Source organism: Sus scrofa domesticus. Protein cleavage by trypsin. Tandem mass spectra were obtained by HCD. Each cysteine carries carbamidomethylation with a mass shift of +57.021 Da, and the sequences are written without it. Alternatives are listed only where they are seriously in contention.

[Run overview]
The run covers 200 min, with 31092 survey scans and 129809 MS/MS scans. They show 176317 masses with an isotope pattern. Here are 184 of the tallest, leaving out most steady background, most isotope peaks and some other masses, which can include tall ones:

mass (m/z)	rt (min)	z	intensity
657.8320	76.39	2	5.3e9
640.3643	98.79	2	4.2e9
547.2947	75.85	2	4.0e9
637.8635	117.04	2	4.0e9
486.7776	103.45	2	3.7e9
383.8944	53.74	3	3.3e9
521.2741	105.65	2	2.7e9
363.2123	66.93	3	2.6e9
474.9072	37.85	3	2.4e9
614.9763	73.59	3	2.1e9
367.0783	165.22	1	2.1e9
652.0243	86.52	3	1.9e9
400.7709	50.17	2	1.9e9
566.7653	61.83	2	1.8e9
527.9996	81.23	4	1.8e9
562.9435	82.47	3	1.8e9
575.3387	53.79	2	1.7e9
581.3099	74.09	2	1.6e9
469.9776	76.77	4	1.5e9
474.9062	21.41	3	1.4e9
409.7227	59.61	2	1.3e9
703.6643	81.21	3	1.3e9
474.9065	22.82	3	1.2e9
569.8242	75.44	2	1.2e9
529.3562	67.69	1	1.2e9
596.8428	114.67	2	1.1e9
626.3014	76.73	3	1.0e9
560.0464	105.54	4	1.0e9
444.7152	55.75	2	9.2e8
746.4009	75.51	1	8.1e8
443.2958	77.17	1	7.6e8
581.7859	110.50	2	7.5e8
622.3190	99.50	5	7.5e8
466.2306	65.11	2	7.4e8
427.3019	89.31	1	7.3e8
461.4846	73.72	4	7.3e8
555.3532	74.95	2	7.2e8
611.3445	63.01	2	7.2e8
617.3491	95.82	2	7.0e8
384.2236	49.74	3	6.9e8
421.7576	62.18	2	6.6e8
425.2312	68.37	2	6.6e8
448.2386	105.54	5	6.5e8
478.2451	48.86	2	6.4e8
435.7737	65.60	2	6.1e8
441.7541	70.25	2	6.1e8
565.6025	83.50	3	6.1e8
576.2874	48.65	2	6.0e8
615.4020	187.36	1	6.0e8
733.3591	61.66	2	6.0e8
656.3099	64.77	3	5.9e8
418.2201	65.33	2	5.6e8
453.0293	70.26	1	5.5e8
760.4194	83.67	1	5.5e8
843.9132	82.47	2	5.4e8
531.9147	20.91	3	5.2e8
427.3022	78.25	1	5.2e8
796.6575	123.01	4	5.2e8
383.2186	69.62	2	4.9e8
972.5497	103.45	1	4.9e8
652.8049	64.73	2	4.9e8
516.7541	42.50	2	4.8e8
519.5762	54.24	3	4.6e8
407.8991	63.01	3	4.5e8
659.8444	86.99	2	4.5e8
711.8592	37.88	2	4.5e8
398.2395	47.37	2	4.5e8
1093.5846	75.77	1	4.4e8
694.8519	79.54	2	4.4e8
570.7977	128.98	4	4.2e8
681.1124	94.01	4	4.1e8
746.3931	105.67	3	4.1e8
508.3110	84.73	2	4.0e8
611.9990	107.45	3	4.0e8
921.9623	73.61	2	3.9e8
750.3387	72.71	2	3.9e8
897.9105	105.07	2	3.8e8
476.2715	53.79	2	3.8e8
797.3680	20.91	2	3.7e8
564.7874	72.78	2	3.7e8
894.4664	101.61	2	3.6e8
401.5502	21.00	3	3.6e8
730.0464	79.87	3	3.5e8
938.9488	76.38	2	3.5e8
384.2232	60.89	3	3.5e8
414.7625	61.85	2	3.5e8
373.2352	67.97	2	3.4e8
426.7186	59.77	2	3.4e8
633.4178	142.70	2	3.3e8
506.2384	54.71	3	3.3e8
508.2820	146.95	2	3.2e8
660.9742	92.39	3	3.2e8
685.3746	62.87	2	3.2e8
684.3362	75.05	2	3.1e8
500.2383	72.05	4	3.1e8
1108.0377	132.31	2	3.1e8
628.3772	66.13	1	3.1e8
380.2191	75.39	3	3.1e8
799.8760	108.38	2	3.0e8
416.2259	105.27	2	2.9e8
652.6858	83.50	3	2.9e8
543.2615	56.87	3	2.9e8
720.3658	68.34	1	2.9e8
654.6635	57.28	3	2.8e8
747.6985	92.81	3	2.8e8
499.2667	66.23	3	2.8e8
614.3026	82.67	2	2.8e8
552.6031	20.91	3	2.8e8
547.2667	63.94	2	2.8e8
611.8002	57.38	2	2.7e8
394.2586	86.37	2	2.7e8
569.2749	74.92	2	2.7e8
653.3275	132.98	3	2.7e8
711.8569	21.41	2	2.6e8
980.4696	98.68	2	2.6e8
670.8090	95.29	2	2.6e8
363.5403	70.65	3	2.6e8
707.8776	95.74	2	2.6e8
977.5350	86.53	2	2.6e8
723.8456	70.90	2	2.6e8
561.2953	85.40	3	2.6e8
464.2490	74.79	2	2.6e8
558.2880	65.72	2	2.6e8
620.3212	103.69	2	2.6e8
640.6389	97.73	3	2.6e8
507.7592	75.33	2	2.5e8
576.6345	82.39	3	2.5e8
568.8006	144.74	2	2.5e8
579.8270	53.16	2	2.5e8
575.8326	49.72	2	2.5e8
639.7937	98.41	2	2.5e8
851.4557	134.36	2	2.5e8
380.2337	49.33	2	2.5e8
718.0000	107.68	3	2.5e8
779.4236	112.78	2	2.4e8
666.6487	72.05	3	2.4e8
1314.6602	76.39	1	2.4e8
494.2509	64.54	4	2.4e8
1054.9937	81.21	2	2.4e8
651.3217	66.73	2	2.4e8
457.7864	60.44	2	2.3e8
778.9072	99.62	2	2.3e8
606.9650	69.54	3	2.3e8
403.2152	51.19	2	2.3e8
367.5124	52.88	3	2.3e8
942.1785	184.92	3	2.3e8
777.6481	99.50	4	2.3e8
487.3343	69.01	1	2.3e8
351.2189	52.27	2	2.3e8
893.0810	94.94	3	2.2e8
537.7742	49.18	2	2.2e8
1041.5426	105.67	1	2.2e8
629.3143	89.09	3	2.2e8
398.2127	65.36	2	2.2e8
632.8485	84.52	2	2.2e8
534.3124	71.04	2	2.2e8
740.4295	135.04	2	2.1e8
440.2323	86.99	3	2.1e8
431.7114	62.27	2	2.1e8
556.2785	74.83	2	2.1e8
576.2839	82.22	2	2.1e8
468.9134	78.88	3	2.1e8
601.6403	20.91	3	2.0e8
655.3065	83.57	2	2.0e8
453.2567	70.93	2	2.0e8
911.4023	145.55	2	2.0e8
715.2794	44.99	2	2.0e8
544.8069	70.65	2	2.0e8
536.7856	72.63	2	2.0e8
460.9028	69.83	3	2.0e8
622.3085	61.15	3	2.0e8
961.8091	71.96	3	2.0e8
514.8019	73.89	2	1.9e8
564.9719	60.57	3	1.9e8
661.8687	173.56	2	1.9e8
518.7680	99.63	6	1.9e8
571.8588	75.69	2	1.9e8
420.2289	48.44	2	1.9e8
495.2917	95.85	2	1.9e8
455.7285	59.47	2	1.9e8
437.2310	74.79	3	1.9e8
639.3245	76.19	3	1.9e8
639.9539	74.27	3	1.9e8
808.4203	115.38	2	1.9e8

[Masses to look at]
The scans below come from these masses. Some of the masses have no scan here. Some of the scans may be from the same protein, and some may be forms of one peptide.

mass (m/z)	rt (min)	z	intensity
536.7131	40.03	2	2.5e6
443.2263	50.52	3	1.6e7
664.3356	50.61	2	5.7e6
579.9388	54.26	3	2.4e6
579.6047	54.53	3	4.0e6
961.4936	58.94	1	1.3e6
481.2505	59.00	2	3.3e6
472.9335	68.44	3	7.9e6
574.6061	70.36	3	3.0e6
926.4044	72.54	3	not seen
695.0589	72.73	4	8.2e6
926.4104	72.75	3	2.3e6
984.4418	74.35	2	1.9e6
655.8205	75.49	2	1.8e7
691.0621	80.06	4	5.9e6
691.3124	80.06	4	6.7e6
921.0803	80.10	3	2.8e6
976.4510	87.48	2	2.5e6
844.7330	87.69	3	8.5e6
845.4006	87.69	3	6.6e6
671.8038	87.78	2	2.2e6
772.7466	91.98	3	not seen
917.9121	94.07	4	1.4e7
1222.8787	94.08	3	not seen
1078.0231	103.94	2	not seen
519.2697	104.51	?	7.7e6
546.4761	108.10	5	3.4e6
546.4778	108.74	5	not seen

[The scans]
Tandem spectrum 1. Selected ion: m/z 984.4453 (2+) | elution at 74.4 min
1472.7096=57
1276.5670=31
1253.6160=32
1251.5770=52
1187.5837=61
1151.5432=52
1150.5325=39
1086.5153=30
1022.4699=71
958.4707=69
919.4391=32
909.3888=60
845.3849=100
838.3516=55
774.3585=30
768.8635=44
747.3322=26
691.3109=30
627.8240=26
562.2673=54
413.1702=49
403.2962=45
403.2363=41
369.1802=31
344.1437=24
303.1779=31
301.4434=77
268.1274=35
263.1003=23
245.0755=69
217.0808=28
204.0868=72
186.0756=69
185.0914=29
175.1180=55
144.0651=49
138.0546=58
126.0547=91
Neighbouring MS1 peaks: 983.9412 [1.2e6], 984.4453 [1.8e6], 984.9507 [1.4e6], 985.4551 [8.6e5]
Peak labels: 175.1180 [y1], 303.1779 [y2], 691.3109 [y5], 838.3516 [y6], 909.3888 [y7], 1022.4699 [y8], 1150.5325 [y9], 1251.5770 [y10], 768.8635 [y13^2+], 245.0755 [b2], 344.1437 [b3], 1276.5670 [b12], 774.3585 [y6-64], 845.3849 [y7-64], 958.4707 [y8-64], 1187.5837 [y10-64], 1472.7096 [y13-64], 217.0808 [a2], 1151.5432 [y9 isotope]
Ranked matches:
1) EDVSPSTTQLAM(ox)ECVQR via the M+1 peak, confident
Source protein: Nidogen-1 (A0A4X1UL11)

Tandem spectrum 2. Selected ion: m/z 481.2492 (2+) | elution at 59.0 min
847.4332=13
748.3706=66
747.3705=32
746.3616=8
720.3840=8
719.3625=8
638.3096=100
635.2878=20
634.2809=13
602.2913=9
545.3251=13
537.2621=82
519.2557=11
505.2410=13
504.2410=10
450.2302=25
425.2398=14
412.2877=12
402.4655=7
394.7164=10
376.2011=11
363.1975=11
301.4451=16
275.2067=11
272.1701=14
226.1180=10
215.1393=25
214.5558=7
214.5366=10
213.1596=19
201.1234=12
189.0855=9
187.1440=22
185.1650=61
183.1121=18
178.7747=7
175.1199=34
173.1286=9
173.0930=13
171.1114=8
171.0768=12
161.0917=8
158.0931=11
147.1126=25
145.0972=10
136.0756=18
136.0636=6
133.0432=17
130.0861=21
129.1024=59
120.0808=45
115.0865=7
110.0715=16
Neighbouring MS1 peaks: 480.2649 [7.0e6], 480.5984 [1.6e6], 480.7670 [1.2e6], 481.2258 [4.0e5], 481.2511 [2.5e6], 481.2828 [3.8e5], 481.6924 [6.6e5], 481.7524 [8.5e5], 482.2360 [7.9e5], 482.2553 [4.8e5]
Peak labels: 175.1199 [y1], 363.1975 [y3], 450.2302 [y4], 537.2621 [y5], 638.3096 [y6], 376.2011 [y7^2+], 425.2398 [b4], 158.0931 [y1-17], 519.2557 [y5-18], 183.1121 [a2]
Ranked matches:
1) (pyro)-QVITSSSTR, confident
Source protein: Nidogen-1 (A0A4X1UL11)

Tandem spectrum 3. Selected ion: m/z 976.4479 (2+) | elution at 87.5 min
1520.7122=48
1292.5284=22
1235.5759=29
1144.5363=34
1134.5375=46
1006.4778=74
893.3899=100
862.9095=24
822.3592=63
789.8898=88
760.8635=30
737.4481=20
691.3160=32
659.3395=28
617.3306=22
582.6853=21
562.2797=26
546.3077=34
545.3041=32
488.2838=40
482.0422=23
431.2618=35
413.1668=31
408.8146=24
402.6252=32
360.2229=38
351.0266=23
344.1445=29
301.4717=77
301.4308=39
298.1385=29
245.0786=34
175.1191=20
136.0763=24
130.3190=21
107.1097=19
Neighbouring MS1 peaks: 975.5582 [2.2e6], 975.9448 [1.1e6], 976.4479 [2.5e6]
Peak labels: 175.1191 [y1], 562.2797 [y4], 691.3160 [y5], 822.3592 [y6], 893.3899 [y7], 1006.4778 [y8], 1134.5375 [y9], 1235.5759 [y10], 1520.7122 [y13], 760.8635 [y13^2+], 245.0786 [b2], 344.1445 [b3], 413.1668 [b4-18]
Ranked matches:
1) EDVSPSTTQLAMECVQR via the M+1 peak, confident
Source protein: Nidogen-1 (A0A4X1UL11)

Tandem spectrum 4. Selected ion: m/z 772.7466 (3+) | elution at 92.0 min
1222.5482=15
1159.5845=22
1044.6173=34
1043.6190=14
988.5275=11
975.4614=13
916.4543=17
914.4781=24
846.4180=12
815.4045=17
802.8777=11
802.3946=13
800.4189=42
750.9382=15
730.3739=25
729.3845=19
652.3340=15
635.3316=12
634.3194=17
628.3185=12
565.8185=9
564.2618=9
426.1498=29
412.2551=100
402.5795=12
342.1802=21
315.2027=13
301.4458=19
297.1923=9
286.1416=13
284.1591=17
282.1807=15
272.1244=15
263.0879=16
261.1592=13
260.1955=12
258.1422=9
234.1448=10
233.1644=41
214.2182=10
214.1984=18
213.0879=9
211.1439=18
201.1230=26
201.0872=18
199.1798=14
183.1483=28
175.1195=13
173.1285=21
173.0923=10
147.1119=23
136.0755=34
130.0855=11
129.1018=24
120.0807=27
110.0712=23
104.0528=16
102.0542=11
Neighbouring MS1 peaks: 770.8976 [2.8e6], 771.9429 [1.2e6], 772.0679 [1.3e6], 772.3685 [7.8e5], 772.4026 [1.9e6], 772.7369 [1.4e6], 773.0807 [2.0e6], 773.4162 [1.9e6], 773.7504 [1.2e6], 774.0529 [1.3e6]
Peak labels: 147.1119 [y1], 315.2027 [y3], 412.2551 [y4], 628.3185 [y6], 729.3845 [y7], 800.4189 [y8], 652.3340 [b6], 815.4045 [b7], 914.4781 [b8], 129.1018 [y1-18], 130.0855 [y1-17], 201.1230 [y2-17], 297.1923 [y3-18], 634.3194 [b6-18], 102.0542 [imm E], 110.0712 [imm H], 136.0755 [imm Y]
Ranked matches:
1) SNIHSIYVTTNGLIATSEPPAK via the M+3 peak, likely
2) SNIHSIYVTTN(deam)GLIATSEPPAK via the M+2 peak, unlikely
The 1 Da shift has two readings: isotope or deamidation.
Source protein: Nidogen-1 (A0A4X1UL11)

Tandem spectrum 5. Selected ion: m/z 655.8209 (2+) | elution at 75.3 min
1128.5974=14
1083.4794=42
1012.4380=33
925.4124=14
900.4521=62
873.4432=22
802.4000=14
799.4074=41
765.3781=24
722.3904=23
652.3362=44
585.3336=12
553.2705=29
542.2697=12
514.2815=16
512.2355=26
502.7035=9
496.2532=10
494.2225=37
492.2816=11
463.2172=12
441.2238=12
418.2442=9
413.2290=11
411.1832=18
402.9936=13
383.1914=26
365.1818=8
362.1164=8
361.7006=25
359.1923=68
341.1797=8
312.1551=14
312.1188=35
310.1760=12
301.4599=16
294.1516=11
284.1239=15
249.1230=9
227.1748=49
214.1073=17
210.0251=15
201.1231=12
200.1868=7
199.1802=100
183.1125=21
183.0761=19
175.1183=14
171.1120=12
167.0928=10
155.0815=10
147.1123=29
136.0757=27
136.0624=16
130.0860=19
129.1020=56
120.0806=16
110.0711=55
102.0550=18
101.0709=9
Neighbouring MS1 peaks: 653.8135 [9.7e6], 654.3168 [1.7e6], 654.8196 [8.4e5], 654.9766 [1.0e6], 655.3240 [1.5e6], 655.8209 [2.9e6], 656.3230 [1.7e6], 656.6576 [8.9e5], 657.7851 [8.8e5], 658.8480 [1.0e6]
Peak labels: 147.1123 [y1], 359.1923 [y3], 496.2532 [y4], 553.2705 [y5], 652.3362 [y6], 799.4074 [y7], 900.4521 [y8], 183.0761 [b2], 312.1188 [b3], 411.1832 [b4], 512.2355 [b5], 129.1020 [y1-18], 130.0860 [y1-17], 341.1797 [y3-18], 494.2225 [b5-18], 155.0815 [a2], 284.1239 [a3], 383.1914 [a4], 441.2238 [FVGH internal], 101.0709 [imm Q], 102.0550 [imm E], 110.0711 [imm H], 120.0806 [imm F]
Ranked matches:
1) (pyro)-QAEVTFVGHPDK, confident
Source protein: Nidogen-1 (A0A4X1UL11)

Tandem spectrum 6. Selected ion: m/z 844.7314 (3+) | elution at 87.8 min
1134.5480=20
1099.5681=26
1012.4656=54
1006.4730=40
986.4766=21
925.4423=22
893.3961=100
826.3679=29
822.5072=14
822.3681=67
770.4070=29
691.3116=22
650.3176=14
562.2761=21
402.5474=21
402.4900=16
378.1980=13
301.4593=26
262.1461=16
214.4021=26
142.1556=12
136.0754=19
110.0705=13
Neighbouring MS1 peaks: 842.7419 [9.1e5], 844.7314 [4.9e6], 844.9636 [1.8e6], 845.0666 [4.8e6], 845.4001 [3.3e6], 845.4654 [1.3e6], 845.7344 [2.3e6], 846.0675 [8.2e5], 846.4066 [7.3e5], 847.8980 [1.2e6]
Peak labels: 562.2761 [y4], 691.3116 [y5], 822.3681 [y6], 893.3961 [y7], 1006.4730 [y8], 1134.5480 [y9], 826.3679 [b6], 925.4423 [b7], 1012.4656 [b8], 136.0754 [imm Y]
Ranked matches:
1) VYYREDVSPSTTQLAMECVQR, probable
Source protein: Nidogen-1 (A0A4X1UL11)

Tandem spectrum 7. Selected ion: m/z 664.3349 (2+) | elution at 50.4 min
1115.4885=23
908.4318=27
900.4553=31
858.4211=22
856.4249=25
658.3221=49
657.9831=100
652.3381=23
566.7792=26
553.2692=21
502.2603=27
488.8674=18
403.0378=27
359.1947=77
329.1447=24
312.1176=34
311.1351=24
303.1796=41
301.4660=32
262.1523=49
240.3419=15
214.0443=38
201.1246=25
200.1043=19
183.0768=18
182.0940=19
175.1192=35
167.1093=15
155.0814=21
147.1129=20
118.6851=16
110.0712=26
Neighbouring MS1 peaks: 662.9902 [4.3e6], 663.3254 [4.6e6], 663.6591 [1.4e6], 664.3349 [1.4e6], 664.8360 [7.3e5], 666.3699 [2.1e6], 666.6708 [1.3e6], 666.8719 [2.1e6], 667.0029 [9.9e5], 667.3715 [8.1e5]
Compared with scan 5, the neutral mass is about 17.03 Da heavier. Recurring here: that scan's y1, y3, y5, y6 and y8. Shifted by that mass: scan 5's b2 to 200.1043, b3 to 329.1447.
Peak labels: 147.1129 [y1], 359.1947 [y3], 553.2692 [y5], 652.3381 [y6], 900.4553 [y8], 200.1043 [b2], 329.1447 [b3], 182.0940 [b2-18], 183.0768 [b2-17], 311.1351 [b3-18], 312.1176 [b3-17], 658.3221 [b6-18], 110.0712 [imm H]
Ranked matches:
1) QAEVTFVGHPDK, confident
Source protein: Nidogen-1 (A0A4X1UL11)

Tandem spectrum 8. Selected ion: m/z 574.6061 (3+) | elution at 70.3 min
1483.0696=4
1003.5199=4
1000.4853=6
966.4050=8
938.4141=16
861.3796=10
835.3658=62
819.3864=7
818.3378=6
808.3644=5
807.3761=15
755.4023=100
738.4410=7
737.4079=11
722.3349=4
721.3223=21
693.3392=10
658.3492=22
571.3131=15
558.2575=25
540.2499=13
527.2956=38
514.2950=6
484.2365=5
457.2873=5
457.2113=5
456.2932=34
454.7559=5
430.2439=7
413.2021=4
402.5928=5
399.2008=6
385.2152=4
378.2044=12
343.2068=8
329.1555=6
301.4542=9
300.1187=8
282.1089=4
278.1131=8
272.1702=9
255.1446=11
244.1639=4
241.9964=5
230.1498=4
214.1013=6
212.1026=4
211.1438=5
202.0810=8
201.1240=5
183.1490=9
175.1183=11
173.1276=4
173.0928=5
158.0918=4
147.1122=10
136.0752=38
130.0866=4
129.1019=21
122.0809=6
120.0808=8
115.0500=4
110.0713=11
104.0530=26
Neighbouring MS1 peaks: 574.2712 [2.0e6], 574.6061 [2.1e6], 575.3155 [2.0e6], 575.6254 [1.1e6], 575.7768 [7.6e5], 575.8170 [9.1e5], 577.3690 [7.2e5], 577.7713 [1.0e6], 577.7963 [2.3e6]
Peak labels: 175.1183 [y1], 272.1702 [y2], 343.2068 [y3], 456.2932 [y4], 571.3131 [y5], 658.3492 [y6], 755.4023 [y7], 378.2044 [y7^2+], 1000.4853 [y9], 329.1555 [b3], 457.2113 [b5], 558.2575 [b6], 721.3223 [b7], 835.3658 [b8], 966.4050 [b9], 158.0918 [y1-17], 255.1446 [y2-17], 540.2499 [b6-18], 818.3378 [b8-17], 807.3761 [a8], 938.4141 [a9], 278.1131 [YN internal], 282.1089 [PSD-18 internal], 300.1187 [PSD internal], 413.2021 [PSDL internal], 484.2365 [PSDLA internal], 104.0530 [imm M], 136.0752 [imm Y]
Ranked matches:
1) RGDAGTYNMPSDLAPR via the M+1 peak, confident
Source protein: Nidogen-1 (A0A4X1UL11)

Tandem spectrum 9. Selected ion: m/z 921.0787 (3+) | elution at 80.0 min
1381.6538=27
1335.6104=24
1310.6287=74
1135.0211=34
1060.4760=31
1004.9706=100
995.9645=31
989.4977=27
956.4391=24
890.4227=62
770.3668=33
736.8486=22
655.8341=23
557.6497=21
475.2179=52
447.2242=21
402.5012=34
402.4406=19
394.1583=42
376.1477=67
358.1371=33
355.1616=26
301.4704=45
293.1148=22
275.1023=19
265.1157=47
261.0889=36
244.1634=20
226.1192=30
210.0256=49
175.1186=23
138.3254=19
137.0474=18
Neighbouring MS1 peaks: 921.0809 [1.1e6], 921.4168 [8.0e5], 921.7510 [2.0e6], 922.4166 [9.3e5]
Peak labels: 175.1186 [y1], 890.4227 [y6], 989.4977 [y7], 1310.6287 [y10], 655.8341 [y10^2+], 1381.6538 [y11], 770.3668 [y13^2+], 956.4391 [y16^2+], 1004.9706 [y17^2+], 1135.0211 [y19^2+], 293.1148 [b2], 394.1583 [b3], 995.9645 [y17-18^2+], 1060.4760 [y18-18^2+], 275.1023 [b2-18], 376.1477 [b3-18], 475.2179 [b4-18], 265.1157 [a2], 261.0889 [ME internal], 355.1616 [PEQ internal]
Ranked matches:
1) EYTVMEPEQDGTAPSHVHTYQWR, confident
Source protein: Nidogen-1 (A0A4X1UL11)

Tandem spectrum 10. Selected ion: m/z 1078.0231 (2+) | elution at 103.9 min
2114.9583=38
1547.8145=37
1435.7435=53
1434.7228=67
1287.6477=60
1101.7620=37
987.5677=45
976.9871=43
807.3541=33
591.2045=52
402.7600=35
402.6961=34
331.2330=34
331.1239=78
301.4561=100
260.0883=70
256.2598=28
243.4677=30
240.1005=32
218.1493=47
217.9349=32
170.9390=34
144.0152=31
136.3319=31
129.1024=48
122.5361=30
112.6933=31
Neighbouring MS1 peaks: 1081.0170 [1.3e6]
Peak labels: 218.1493 [y2], 331.2330 [y3], 987.5677 [y9], 1287.6477 [y12], 1434.7228 [y13], 1547.8145 [y14], 976.9871 [y18^2+], 260.0883 [b3], 331.1239 [b4], 129.1024 [y1-18], 591.2045 [b6-17]
Ranked matches:
1) SDGAYNIFANDRESLGNLAK, probable
Source protein: Nidogen-1 (A0A4X1UL11)

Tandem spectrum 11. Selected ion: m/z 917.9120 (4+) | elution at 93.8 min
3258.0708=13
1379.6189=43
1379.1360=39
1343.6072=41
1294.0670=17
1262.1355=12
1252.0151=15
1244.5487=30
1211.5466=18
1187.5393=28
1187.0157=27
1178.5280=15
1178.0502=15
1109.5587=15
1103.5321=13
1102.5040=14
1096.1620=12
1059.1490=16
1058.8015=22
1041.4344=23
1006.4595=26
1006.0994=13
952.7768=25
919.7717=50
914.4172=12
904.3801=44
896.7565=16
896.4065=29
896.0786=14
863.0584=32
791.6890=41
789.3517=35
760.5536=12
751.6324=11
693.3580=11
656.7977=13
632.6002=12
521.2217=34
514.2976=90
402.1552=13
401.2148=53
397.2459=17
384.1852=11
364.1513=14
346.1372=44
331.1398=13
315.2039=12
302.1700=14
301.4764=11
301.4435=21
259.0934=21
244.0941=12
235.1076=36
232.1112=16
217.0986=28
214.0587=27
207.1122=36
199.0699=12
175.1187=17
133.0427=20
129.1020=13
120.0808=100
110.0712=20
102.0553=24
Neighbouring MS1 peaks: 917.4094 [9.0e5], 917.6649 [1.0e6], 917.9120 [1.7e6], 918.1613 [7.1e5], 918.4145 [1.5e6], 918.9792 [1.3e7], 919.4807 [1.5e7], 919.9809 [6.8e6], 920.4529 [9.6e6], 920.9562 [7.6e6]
Peak labels: 175.1187 [y1], 401.2148 [y3], 514.2976 [y4], 789.3517 [y6], 904.3801 [y7], 1041.4344 [y8], 521.2217 [y8^2+], 1211.5466 [y10], 656.7977 [y11^2+], 1187.0157 [y19^2+], 791.6890 [y19^3+], 1244.5487 [y20^2+], 1294.0670 [y21^2+], 863.0584 [y21^3+], 1343.6072 [y22^2+], 896.0786 [y22^3+], 1379.1360 [y23^2+], 919.7717 [y23^3+], 952.7768 [y24^3+], 1058.8015 [y27^3+], 235.1076 [b2], 364.1513 [b3], 384.1852 [y3-17], 1178.0502 [y19-18^2+], 1178.5280 [y19-17^2+], 217.0986 [b2-18], 346.1372 [b3-18], 207.1122 [a2], 244.0941 [DQ internal], 259.0934 [EE internal], 331.1398 [CVA internal], 102.0553 [imm E], 110.0712 [imm H], 120.0808 [imm F], 133.0427 [imm C(cam)], 896.4065 [y22^3+ isotope]
Ranked matches:
1) FSEEGTCVAVVDQRPINYCETGLHDCDIPER via the M+2 peak, confident
Source protein: Nidogen-1 (A0A4X1UL11)

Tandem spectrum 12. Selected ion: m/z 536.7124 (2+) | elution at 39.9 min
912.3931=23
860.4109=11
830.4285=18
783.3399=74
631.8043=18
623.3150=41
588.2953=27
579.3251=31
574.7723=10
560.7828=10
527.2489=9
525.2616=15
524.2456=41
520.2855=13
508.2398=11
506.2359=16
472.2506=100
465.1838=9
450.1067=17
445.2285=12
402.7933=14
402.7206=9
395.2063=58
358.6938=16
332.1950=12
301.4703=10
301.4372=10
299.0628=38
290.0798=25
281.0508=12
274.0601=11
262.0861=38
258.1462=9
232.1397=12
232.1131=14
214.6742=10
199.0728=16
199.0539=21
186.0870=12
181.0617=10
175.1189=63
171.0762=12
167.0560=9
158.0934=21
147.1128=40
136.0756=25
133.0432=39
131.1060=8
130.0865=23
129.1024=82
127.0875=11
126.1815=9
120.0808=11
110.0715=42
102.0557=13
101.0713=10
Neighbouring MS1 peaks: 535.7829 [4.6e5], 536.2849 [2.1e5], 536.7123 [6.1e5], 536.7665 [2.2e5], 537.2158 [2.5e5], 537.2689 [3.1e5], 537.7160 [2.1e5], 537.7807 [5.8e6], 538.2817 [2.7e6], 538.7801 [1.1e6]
Peak labels: 175.1189 [y1], 395.2063 [y3], 524.2456 [y4], 623.3150 [y5], 783.3399 [y6], 912.3931 [y7], 290.0798 [b2], 450.1067 [b3], 158.0934 [y1-17], 506.2359 [y4-18], 133.0432 [a1], 262.0861 [a2], 102.0557 [imm E], 136.0756 [imm Y]
Ranked matches:
1) CECVEGYR, confident
Source protein: Nidogen-1 (A0A4X1UL11)

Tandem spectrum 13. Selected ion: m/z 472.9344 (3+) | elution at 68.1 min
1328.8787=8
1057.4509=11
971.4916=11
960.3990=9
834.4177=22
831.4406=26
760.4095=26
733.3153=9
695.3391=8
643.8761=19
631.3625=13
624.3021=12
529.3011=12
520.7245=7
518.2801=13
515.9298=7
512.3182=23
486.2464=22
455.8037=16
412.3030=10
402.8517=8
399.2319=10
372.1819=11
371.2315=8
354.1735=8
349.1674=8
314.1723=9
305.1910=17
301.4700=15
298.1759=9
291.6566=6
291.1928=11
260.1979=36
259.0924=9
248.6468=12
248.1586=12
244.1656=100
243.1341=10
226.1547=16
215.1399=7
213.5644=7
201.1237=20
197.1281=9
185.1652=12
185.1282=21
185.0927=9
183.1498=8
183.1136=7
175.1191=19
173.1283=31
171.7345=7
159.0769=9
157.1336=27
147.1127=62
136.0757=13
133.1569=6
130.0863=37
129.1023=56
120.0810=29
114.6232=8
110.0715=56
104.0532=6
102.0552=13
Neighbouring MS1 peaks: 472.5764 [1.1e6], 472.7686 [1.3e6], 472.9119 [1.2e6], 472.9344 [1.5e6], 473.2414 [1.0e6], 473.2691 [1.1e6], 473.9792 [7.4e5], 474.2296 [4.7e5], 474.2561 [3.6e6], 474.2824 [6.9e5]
Peak labels: 147.1127 [y1], 248.1586 [y2], 624.3021 [y6], 695.3391 [y7], 243.1341 [b2], 399.2319 [b3], 512.3182 [b4], 305.1910 [b5^2+], 129.1023 [y1-18], 130.0863 [y1-17], 215.1399 [a2], 102.0552 [imm E], 104.0532 [imm M]
Ranked matches:
1) IERLPLAGSTMTK, confident
Source protein: Nidogen-1 (A0A4X1UL11)

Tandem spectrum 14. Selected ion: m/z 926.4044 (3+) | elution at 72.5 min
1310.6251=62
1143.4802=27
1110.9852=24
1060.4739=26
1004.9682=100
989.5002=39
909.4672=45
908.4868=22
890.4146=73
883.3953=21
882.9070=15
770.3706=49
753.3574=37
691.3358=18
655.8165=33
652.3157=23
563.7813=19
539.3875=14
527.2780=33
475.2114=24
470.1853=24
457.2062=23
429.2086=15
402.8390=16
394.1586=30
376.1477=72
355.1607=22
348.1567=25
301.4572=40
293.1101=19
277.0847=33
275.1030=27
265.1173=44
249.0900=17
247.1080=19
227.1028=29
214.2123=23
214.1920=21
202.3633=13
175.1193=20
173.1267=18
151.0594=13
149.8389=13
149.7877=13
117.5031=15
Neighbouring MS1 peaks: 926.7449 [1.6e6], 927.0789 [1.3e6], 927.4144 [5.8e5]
Compared with scan 9, the neutral mass is about 15.98 Da heavier. The peaks in common include scan 9's b2, b3, y1, y6, y7, y10, y13^2+ and y17^2+.
Peak labels: 175.1193 [y1], 652.3157 [y4], 753.3574 [y5], 890.4146 [y6], 989.5002 [y7], 563.7813 [y8^2+], 1310.6251 [y10], 655.8165 [y10^2+], 691.3358 [y11^2+], 770.3706 [y13^2+], 1004.9682 [y17^2+], 293.1101 [b2], 394.1586 [b3], 882.9070 [y15-18^2+], 883.3953 [y15-17^2+], 1060.4739 [y18-18^2+], 275.1030 [b2-18], 376.1477 [b3-18], 475.2114 [b4-18], 265.1173 [a2], 227.1028 [EP internal], 247.1080 [VM(ox) internal], 249.0900 [M(ox)E-28 internal], 277.0847 [M(ox)E internal], 348.1567 [TVM(ox) internal], 355.1607 [PEQ internal], 470.1853 [PEQD internal]
Ranked matches:
1) EYTVM(ox)EPEQDGTAPSHVHTYQWR, probable
Source protein: Nidogen-1 (A0A4X1UL11)

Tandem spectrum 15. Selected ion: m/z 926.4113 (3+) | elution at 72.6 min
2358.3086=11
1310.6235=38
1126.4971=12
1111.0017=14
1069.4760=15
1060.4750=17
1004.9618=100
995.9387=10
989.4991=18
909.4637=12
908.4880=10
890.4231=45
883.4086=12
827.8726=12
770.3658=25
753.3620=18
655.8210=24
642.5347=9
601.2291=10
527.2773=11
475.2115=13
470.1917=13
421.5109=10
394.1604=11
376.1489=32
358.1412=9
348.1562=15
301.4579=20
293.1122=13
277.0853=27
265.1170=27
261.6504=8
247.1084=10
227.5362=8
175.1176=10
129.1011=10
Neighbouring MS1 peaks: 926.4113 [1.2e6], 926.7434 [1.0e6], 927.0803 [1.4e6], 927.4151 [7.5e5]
The same precursor as scan 14 and at about the same time. The peaks in common include that scan's y1, y5, y6, y7, y10, y10^2+, y13^2+ and y17^2+.
Peak labels: 175.1176 [y1], 753.3620 [y5], 890.4231 [y6], 989.4991 [y7], 1310.6235 [y10], 655.8210 [y10^2+], 770.3658 [y13^2+], 1004.9618 [y17^2+], 1069.4760 [y18^2+], 293.1122 [b2], 394.1604 [b3], 883.4086 [y15-17^2+], 1060.4750 [y18-18^2+], 376.1489 [b3-18], 475.2115 [b4-18], 265.1170 [a2], 247.1084 [VM(ox) internal], 277.0853 [M(ox)E internal], 348.1562 [TVM(ox) internal]
Ranked matches:
1) EYTVM(ox)EPEQDGTAPSHVHTYQWR, probable
Source protein: Nidogen-1 (A0A4X1UL11)

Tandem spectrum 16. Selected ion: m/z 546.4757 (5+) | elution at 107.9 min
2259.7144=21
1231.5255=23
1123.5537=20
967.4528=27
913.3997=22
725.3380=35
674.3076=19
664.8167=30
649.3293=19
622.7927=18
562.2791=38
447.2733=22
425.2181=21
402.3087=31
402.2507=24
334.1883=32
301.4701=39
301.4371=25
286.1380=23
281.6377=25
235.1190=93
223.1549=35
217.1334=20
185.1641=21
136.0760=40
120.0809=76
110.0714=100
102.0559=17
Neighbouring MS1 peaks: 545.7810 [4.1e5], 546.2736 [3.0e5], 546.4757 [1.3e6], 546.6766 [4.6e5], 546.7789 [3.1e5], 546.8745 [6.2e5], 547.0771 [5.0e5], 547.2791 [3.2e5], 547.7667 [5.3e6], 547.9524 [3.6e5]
Peak labels: 425.2181 [y3], 562.2791 [y4], 281.6377 [y4^2+], 725.3380 [y5], 967.4528 [y7], 664.8167 [y10^2+], 334.1883 [b3], 447.2733 [b4], 235.1190 [PH internal], 102.0559 [imm E], 110.0714 [imm H], 120.0809 [imm F], 136.0760 [imm Y]
Ranked matches:
1) VPHIPFGSSVHIEPYTELYHYSR, probable
Source protein: Nidogen-1 (A0A4X1UL11)

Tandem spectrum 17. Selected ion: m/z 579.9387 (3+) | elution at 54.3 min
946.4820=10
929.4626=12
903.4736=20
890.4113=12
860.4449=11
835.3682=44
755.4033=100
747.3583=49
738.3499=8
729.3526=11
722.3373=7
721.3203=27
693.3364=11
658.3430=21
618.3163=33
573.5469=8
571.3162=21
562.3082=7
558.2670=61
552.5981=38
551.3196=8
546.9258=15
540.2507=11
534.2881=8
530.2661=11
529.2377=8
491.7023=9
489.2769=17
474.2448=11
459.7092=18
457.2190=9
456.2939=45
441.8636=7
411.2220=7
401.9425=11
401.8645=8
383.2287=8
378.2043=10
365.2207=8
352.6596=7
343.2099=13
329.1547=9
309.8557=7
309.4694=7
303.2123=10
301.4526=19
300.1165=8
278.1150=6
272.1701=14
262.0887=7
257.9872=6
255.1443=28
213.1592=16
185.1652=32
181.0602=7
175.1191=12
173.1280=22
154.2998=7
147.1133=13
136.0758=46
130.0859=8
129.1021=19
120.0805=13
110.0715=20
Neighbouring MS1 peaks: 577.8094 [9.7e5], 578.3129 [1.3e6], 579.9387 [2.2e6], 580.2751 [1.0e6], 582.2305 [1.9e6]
Peak labels: 175.1191 [y1], 272.1701 [y2], 343.2099 [y3], 456.2939 [y4], 571.3162 [y5], 658.3430 [y6], 755.4033 [y7], 378.2043 [y7^2+], 329.1547 [b3], 457.2190 [b5], 558.2670 [b6], 721.3203 [b7], 835.3682 [b8], 491.7023 [b9^2+], 255.1443 [y2-17], 540.2507 [b6-18], 352.6596 [b7-17^2+], 530.2661 [a6], 278.1150 [YN internal], 300.1165 [PSD internal], 136.0758 [imm Y]
Ranked matches:
1) RGDAGTYNM(ox)PSDLAPR via the M+1 peak, confident
Source protein: Nidogen-1 (A0A4X1UL11)

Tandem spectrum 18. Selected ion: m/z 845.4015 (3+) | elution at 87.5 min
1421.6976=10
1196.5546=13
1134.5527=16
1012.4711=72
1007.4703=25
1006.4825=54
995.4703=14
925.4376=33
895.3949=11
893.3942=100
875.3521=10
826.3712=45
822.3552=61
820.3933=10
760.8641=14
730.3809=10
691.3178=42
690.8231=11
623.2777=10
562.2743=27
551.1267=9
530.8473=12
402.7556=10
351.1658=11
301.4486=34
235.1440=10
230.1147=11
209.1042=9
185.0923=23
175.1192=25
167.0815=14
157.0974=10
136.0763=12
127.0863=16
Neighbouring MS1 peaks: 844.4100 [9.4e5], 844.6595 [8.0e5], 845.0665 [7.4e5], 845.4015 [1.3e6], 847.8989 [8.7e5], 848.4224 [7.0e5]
Peak labels: 175.1192 [y1], 562.2743 [y4], 691.3178 [y5], 822.3552 [y6], 893.3942 [y7], 1006.4825 [y8], 760.8641 [y13^2+], 826.3712 [b6], 925.4376 [b7], 1012.4711 [b8], 1196.5546 [b10], 820.3933 [b14^2+], 690.8231 [b12-18^2+], 235.1440 [a2], 157.0974 [SP-28 internal], 167.0815 [SP-18 internal], 185.0923 [SP internal], 230.1147 [TQ internal], 136.0763 [imm Y]
Ranked matches:
1) VYYREDVSPSTTQLAMECVQR via the M+2 peak, confident
Source protein: Nidogen-1 (A0A4X1UL11)

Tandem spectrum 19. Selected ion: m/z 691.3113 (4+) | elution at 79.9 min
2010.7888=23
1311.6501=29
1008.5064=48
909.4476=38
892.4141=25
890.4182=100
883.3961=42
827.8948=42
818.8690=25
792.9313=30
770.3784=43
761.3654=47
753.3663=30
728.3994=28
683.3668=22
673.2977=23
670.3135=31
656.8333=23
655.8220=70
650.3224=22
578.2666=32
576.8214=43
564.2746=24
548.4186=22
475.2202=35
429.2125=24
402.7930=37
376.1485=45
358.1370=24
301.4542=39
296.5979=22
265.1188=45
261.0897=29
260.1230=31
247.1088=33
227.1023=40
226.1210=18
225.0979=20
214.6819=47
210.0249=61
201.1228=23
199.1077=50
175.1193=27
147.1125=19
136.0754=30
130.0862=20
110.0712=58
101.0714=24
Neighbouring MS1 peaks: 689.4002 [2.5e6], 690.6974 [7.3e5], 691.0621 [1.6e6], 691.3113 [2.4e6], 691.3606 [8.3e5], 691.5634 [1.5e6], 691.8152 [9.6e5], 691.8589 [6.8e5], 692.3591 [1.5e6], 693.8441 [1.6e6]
Peak labels: 175.1193 [y1], 753.3663 [y5], 890.4182 [y6], 655.8220 [y10^2+], 770.3784 [y13^2+], 827.8948 [y14^2+], 670.3135 [y17^3+], 761.3654 [y13-18^2+], 883.3961 [y15-17^2+], 376.1485 [b3-18], 475.2202 [b4-18], 265.1188 [a2], 199.1077 [EP-28 internal], 201.1228 [TV internal], 225.0979 [SH internal], 227.1023 [EP internal], 261.0897 [ME internal], 101.0714 [imm Q], 110.0712 [imm H], 136.0754 [imm Y]
Ranked matches:
1) EYTVMEPEQDGTAPSHVHTYQWR via the M+1 peak, likely
2) EYTVMEPEQ(deam)DGTAPSHVHTYQWR, unlikely
The 1 Da shift has two readings: isotope or deamidation.
Source protein: Nidogen-1 (A0A4X1UL11)

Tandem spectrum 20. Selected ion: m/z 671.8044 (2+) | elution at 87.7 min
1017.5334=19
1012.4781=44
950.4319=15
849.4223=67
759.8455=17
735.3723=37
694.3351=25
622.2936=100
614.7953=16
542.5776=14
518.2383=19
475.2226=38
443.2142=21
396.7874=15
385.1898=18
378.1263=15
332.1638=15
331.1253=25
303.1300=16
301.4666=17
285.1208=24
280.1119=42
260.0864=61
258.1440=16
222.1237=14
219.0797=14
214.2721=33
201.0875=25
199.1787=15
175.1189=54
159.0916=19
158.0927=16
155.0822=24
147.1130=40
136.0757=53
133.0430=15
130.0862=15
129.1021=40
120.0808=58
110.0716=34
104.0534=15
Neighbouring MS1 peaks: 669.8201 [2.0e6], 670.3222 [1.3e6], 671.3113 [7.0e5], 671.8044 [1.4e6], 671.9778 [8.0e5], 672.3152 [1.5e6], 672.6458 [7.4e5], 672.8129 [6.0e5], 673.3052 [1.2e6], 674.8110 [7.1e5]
Against scan 10, the neutral mass is about 812.44 Da lighter. Recurring here: scan 10's b3 and b4. Moved by the same mass: scan 10's y12 to 475.2226 (y4 here), y13 to 622.2936 (y5 here), y14 to 735.3723 (y6 here).
Peak labels: 175.1189 [y1], 475.2226 [y4], 622.2936 [y5], 735.3723 [y6], 849.4223 [y7], 1012.4781 [y8], 260.0864 [b3], 331.1253 [b4], 158.0927 [y1-17], 303.1300 [a4], 120.0808 [imm F], 136.0757 [imm Y]
Ranked matches:
1) SDGAYNIFANDR, confident
Source protein: Nidogen-1 (A0A4X1UL11)

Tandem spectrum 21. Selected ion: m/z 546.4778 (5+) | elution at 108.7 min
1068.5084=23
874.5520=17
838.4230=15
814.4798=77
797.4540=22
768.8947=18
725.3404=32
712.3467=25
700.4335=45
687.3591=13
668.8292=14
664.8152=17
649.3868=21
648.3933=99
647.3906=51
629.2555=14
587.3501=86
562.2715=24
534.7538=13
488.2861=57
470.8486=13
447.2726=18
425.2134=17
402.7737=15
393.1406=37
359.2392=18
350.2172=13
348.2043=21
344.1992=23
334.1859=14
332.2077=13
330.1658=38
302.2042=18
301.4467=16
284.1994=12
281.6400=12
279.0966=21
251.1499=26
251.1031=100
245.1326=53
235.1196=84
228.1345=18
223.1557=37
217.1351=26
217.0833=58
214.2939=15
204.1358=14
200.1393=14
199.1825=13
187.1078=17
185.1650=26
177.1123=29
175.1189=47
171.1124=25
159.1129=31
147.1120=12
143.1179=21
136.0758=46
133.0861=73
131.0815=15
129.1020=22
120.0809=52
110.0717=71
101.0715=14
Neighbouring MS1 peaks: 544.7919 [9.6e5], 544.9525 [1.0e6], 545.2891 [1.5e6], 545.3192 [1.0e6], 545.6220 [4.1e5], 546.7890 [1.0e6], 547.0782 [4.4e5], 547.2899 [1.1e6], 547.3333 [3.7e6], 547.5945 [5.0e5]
The same precursor as scan 16. The peaks in common include scan 16's b3, b4, y3, y4, y4^2+, y5 and y10^2+.
Peak labels: 175.1189 [y1], 425.2134 [y3], 562.2715 [y4], 281.6400 [y4^2+], 725.3404 [y5], 838.4230 [y6], 1068.5084 [y8], 534.7538 [y8^2+], 664.8152 [y10^2+], 334.1859 [b3], 447.2726 [b4], 348.2043 [PHI internal], 350.2172 [VHI internal], 110.0717 [imm H], 120.0809 [imm F], 136.0758 [imm Y]
Ranked matches:
1) VPHIPFGSSVHIEPYTELYHYSR, probable
Source protein: Nidogen-1 (A0A4X1UL11)

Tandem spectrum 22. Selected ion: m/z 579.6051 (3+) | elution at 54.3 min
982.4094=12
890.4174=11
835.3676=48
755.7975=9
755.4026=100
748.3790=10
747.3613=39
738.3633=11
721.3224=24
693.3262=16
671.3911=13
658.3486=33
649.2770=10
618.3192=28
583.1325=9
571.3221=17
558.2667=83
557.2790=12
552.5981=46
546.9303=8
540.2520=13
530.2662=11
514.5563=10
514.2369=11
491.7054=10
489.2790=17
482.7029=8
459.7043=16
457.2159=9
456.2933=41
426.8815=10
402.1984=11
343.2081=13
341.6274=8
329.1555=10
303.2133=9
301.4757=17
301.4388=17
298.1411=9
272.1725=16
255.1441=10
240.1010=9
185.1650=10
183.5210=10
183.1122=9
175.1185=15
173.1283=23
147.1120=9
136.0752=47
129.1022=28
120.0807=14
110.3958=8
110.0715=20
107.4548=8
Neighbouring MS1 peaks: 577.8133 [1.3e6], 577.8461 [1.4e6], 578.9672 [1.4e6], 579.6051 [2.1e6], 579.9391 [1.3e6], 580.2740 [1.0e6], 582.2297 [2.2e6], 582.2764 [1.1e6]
Peak labels: 175.1185 [y1], 272.1725 [y2], 343.2081 [y3], 456.2933 [y4], 571.3221 [y5], 658.3486 [y6], 755.4026 [y7], 329.1555 [b3], 457.2159 [b5], 558.2667 [b6], 721.3224 [b7], 835.3676 [b8], 982.4094 [b9], 491.7054 [b9^2+], 255.1441 [y2-17], 540.2520 [b6-18], 482.7029 [b9-18^2+], 530.2662 [a6], 693.3262 [a7], 136.0752 [imm Y]
Ranked matches:
1) RGDAGTYNM(ox)PSDLAPR, confident
Source protein: Nidogen-1 (A0A4X1UL11)

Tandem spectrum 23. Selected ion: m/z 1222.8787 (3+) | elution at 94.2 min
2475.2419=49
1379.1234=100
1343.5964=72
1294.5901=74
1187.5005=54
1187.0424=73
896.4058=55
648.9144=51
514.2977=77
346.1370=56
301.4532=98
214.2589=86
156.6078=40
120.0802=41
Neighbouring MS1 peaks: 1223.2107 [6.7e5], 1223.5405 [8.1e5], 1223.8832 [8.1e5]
Peak labels: 514.2977 [y4], 1187.0424 [y19^2+], 1343.5964 [y22^2+], 1379.1234 [y23^2+], 1294.5901 [y11-18], 346.1370 [b3-18], 120.0802 [imm F]
Ranked matches:
1) FSEEGTCVAVVDQRPINYCETGLHDCDIPER, possible
Source protein: Nidogen-1 (A0A4X1UL11), if the peptide is right

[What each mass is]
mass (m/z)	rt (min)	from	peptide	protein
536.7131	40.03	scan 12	CECVEGYR	Nidogen-1 (A0A4X1UL11)
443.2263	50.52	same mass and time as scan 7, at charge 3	QAEVTFVGHPDK	Nidogen-1 (A0A4X1UL11)
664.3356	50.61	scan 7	QAEVTFVGHPDK	Nidogen-1 (A0A4X1UL11)
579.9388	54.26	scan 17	RGDAGTYNM(ox)PSDLAPR via the M+1 peak	Nidogen-1 (A0A4X1UL11)
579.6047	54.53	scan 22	RGDAGTYNM(ox)PSDLAPR	Nidogen-1 (A0A4X1UL11)
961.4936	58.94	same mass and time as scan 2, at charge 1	(pyro)-QVITSSSTR	Nidogen-1 (A0A4X1UL11)
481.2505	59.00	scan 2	(pyro)-QVITSSSTR	Nidogen-1 (A0A4X1UL11)
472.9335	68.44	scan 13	IERLPLAGSTMTK	Nidogen-1 (A0A4X1UL11)
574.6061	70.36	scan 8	RGDAGTYNMPSDLAPR via the M+1 peak	Nidogen-1 (A0A4X1UL11)
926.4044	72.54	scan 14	EYTVM(ox)EPEQDGTAPSHVHTYQWR	Nidogen-1 (A0A4X1UL11)
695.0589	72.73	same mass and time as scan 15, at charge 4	EYTVM(ox)EPEQDGTAPSHVHTYQWR	Nidogen-1 (A0A4X1UL11)
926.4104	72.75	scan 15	EYTVM(ox)EPEQDGTAPSHVHTYQWR	Nidogen-1 (A0A4X1UL11)
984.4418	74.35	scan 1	EDVSPSTTQLAM(ox)ECVQR via the M+1 peak	Nidogen-1 (A0A4X1UL11)
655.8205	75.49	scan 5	(pyro)-QAEVTFVGHPDK	Nidogen-1 (A0A4X1UL11)
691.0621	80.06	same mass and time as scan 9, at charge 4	EYTVMEPEQDGTAPSHVHTYQWR	Nidogen-1 (A0A4X1UL11)
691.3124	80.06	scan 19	EYTVMEPEQDGTAPSHVHTYQWR via the M+1 peak (uncertain)	Nidogen-1 (A0A4X1UL11)
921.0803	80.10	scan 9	EYTVMEPEQDGTAPSHVHTYQWR	Nidogen-1 (A0A4X1UL11)
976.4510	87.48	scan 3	EDVSPSTTQLAMECVQR via the M+1 peak	Nidogen-1 (A0A4X1UL11)
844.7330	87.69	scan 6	VYYREDVSPSTTQLAMECVQR	Nidogen-1 (A0A4X1UL11)
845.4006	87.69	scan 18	VYYREDVSPSTTQLAMECVQR via the M+2 peak	Nidogen-1 (A0A4X1UL11)
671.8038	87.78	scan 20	SDGAYNIFANDR	Nidogen-1 (A0A4X1UL11)
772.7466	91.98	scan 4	SNIHSIYVTTNGLIATSEPPAK via the M+3 peak (uncertain)	Nidogen-1 (A0A4X1UL11)
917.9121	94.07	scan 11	FSEEGTCVAVVDQRPINYCETGLHDCDIPER via the M+2 peak	Nidogen-1 (A0A4X1UL11)
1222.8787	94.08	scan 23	FSEEGTCVAVVDQRPINYCETGLHDCDIPER (uncertain)	Nidogen-1 (A0A4X1UL11), if the peptide is right
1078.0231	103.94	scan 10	SDGAYNIFANDRESLGNLAK	Nidogen-1 (A0A4X1UL11)
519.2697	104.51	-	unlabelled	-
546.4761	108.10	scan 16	VPHIPFGSSVHIEPYTELYHYSR	Nidogen-1 (A0A4X1UL11)
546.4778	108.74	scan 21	VPHIPFGSSVHIEPYTELYHYSR	Nidogen-1 (A0A4X1UL11)

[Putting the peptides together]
- Scans 1, 2, 3, 4, 5, 6, 7, 8, 9, 10, 11, 12, 13, 14, 15, 16, 17, 18, 19, 20, 21 and 22: 13 peptides of Nidogen-1 (A0A4X1UL11). These scans cover residues 69-90, 120-140, 232-251, 317-332, 516-527, 553-607, 733-771 and 948-960 of its 1241 residues. Scan 23 may belong here too.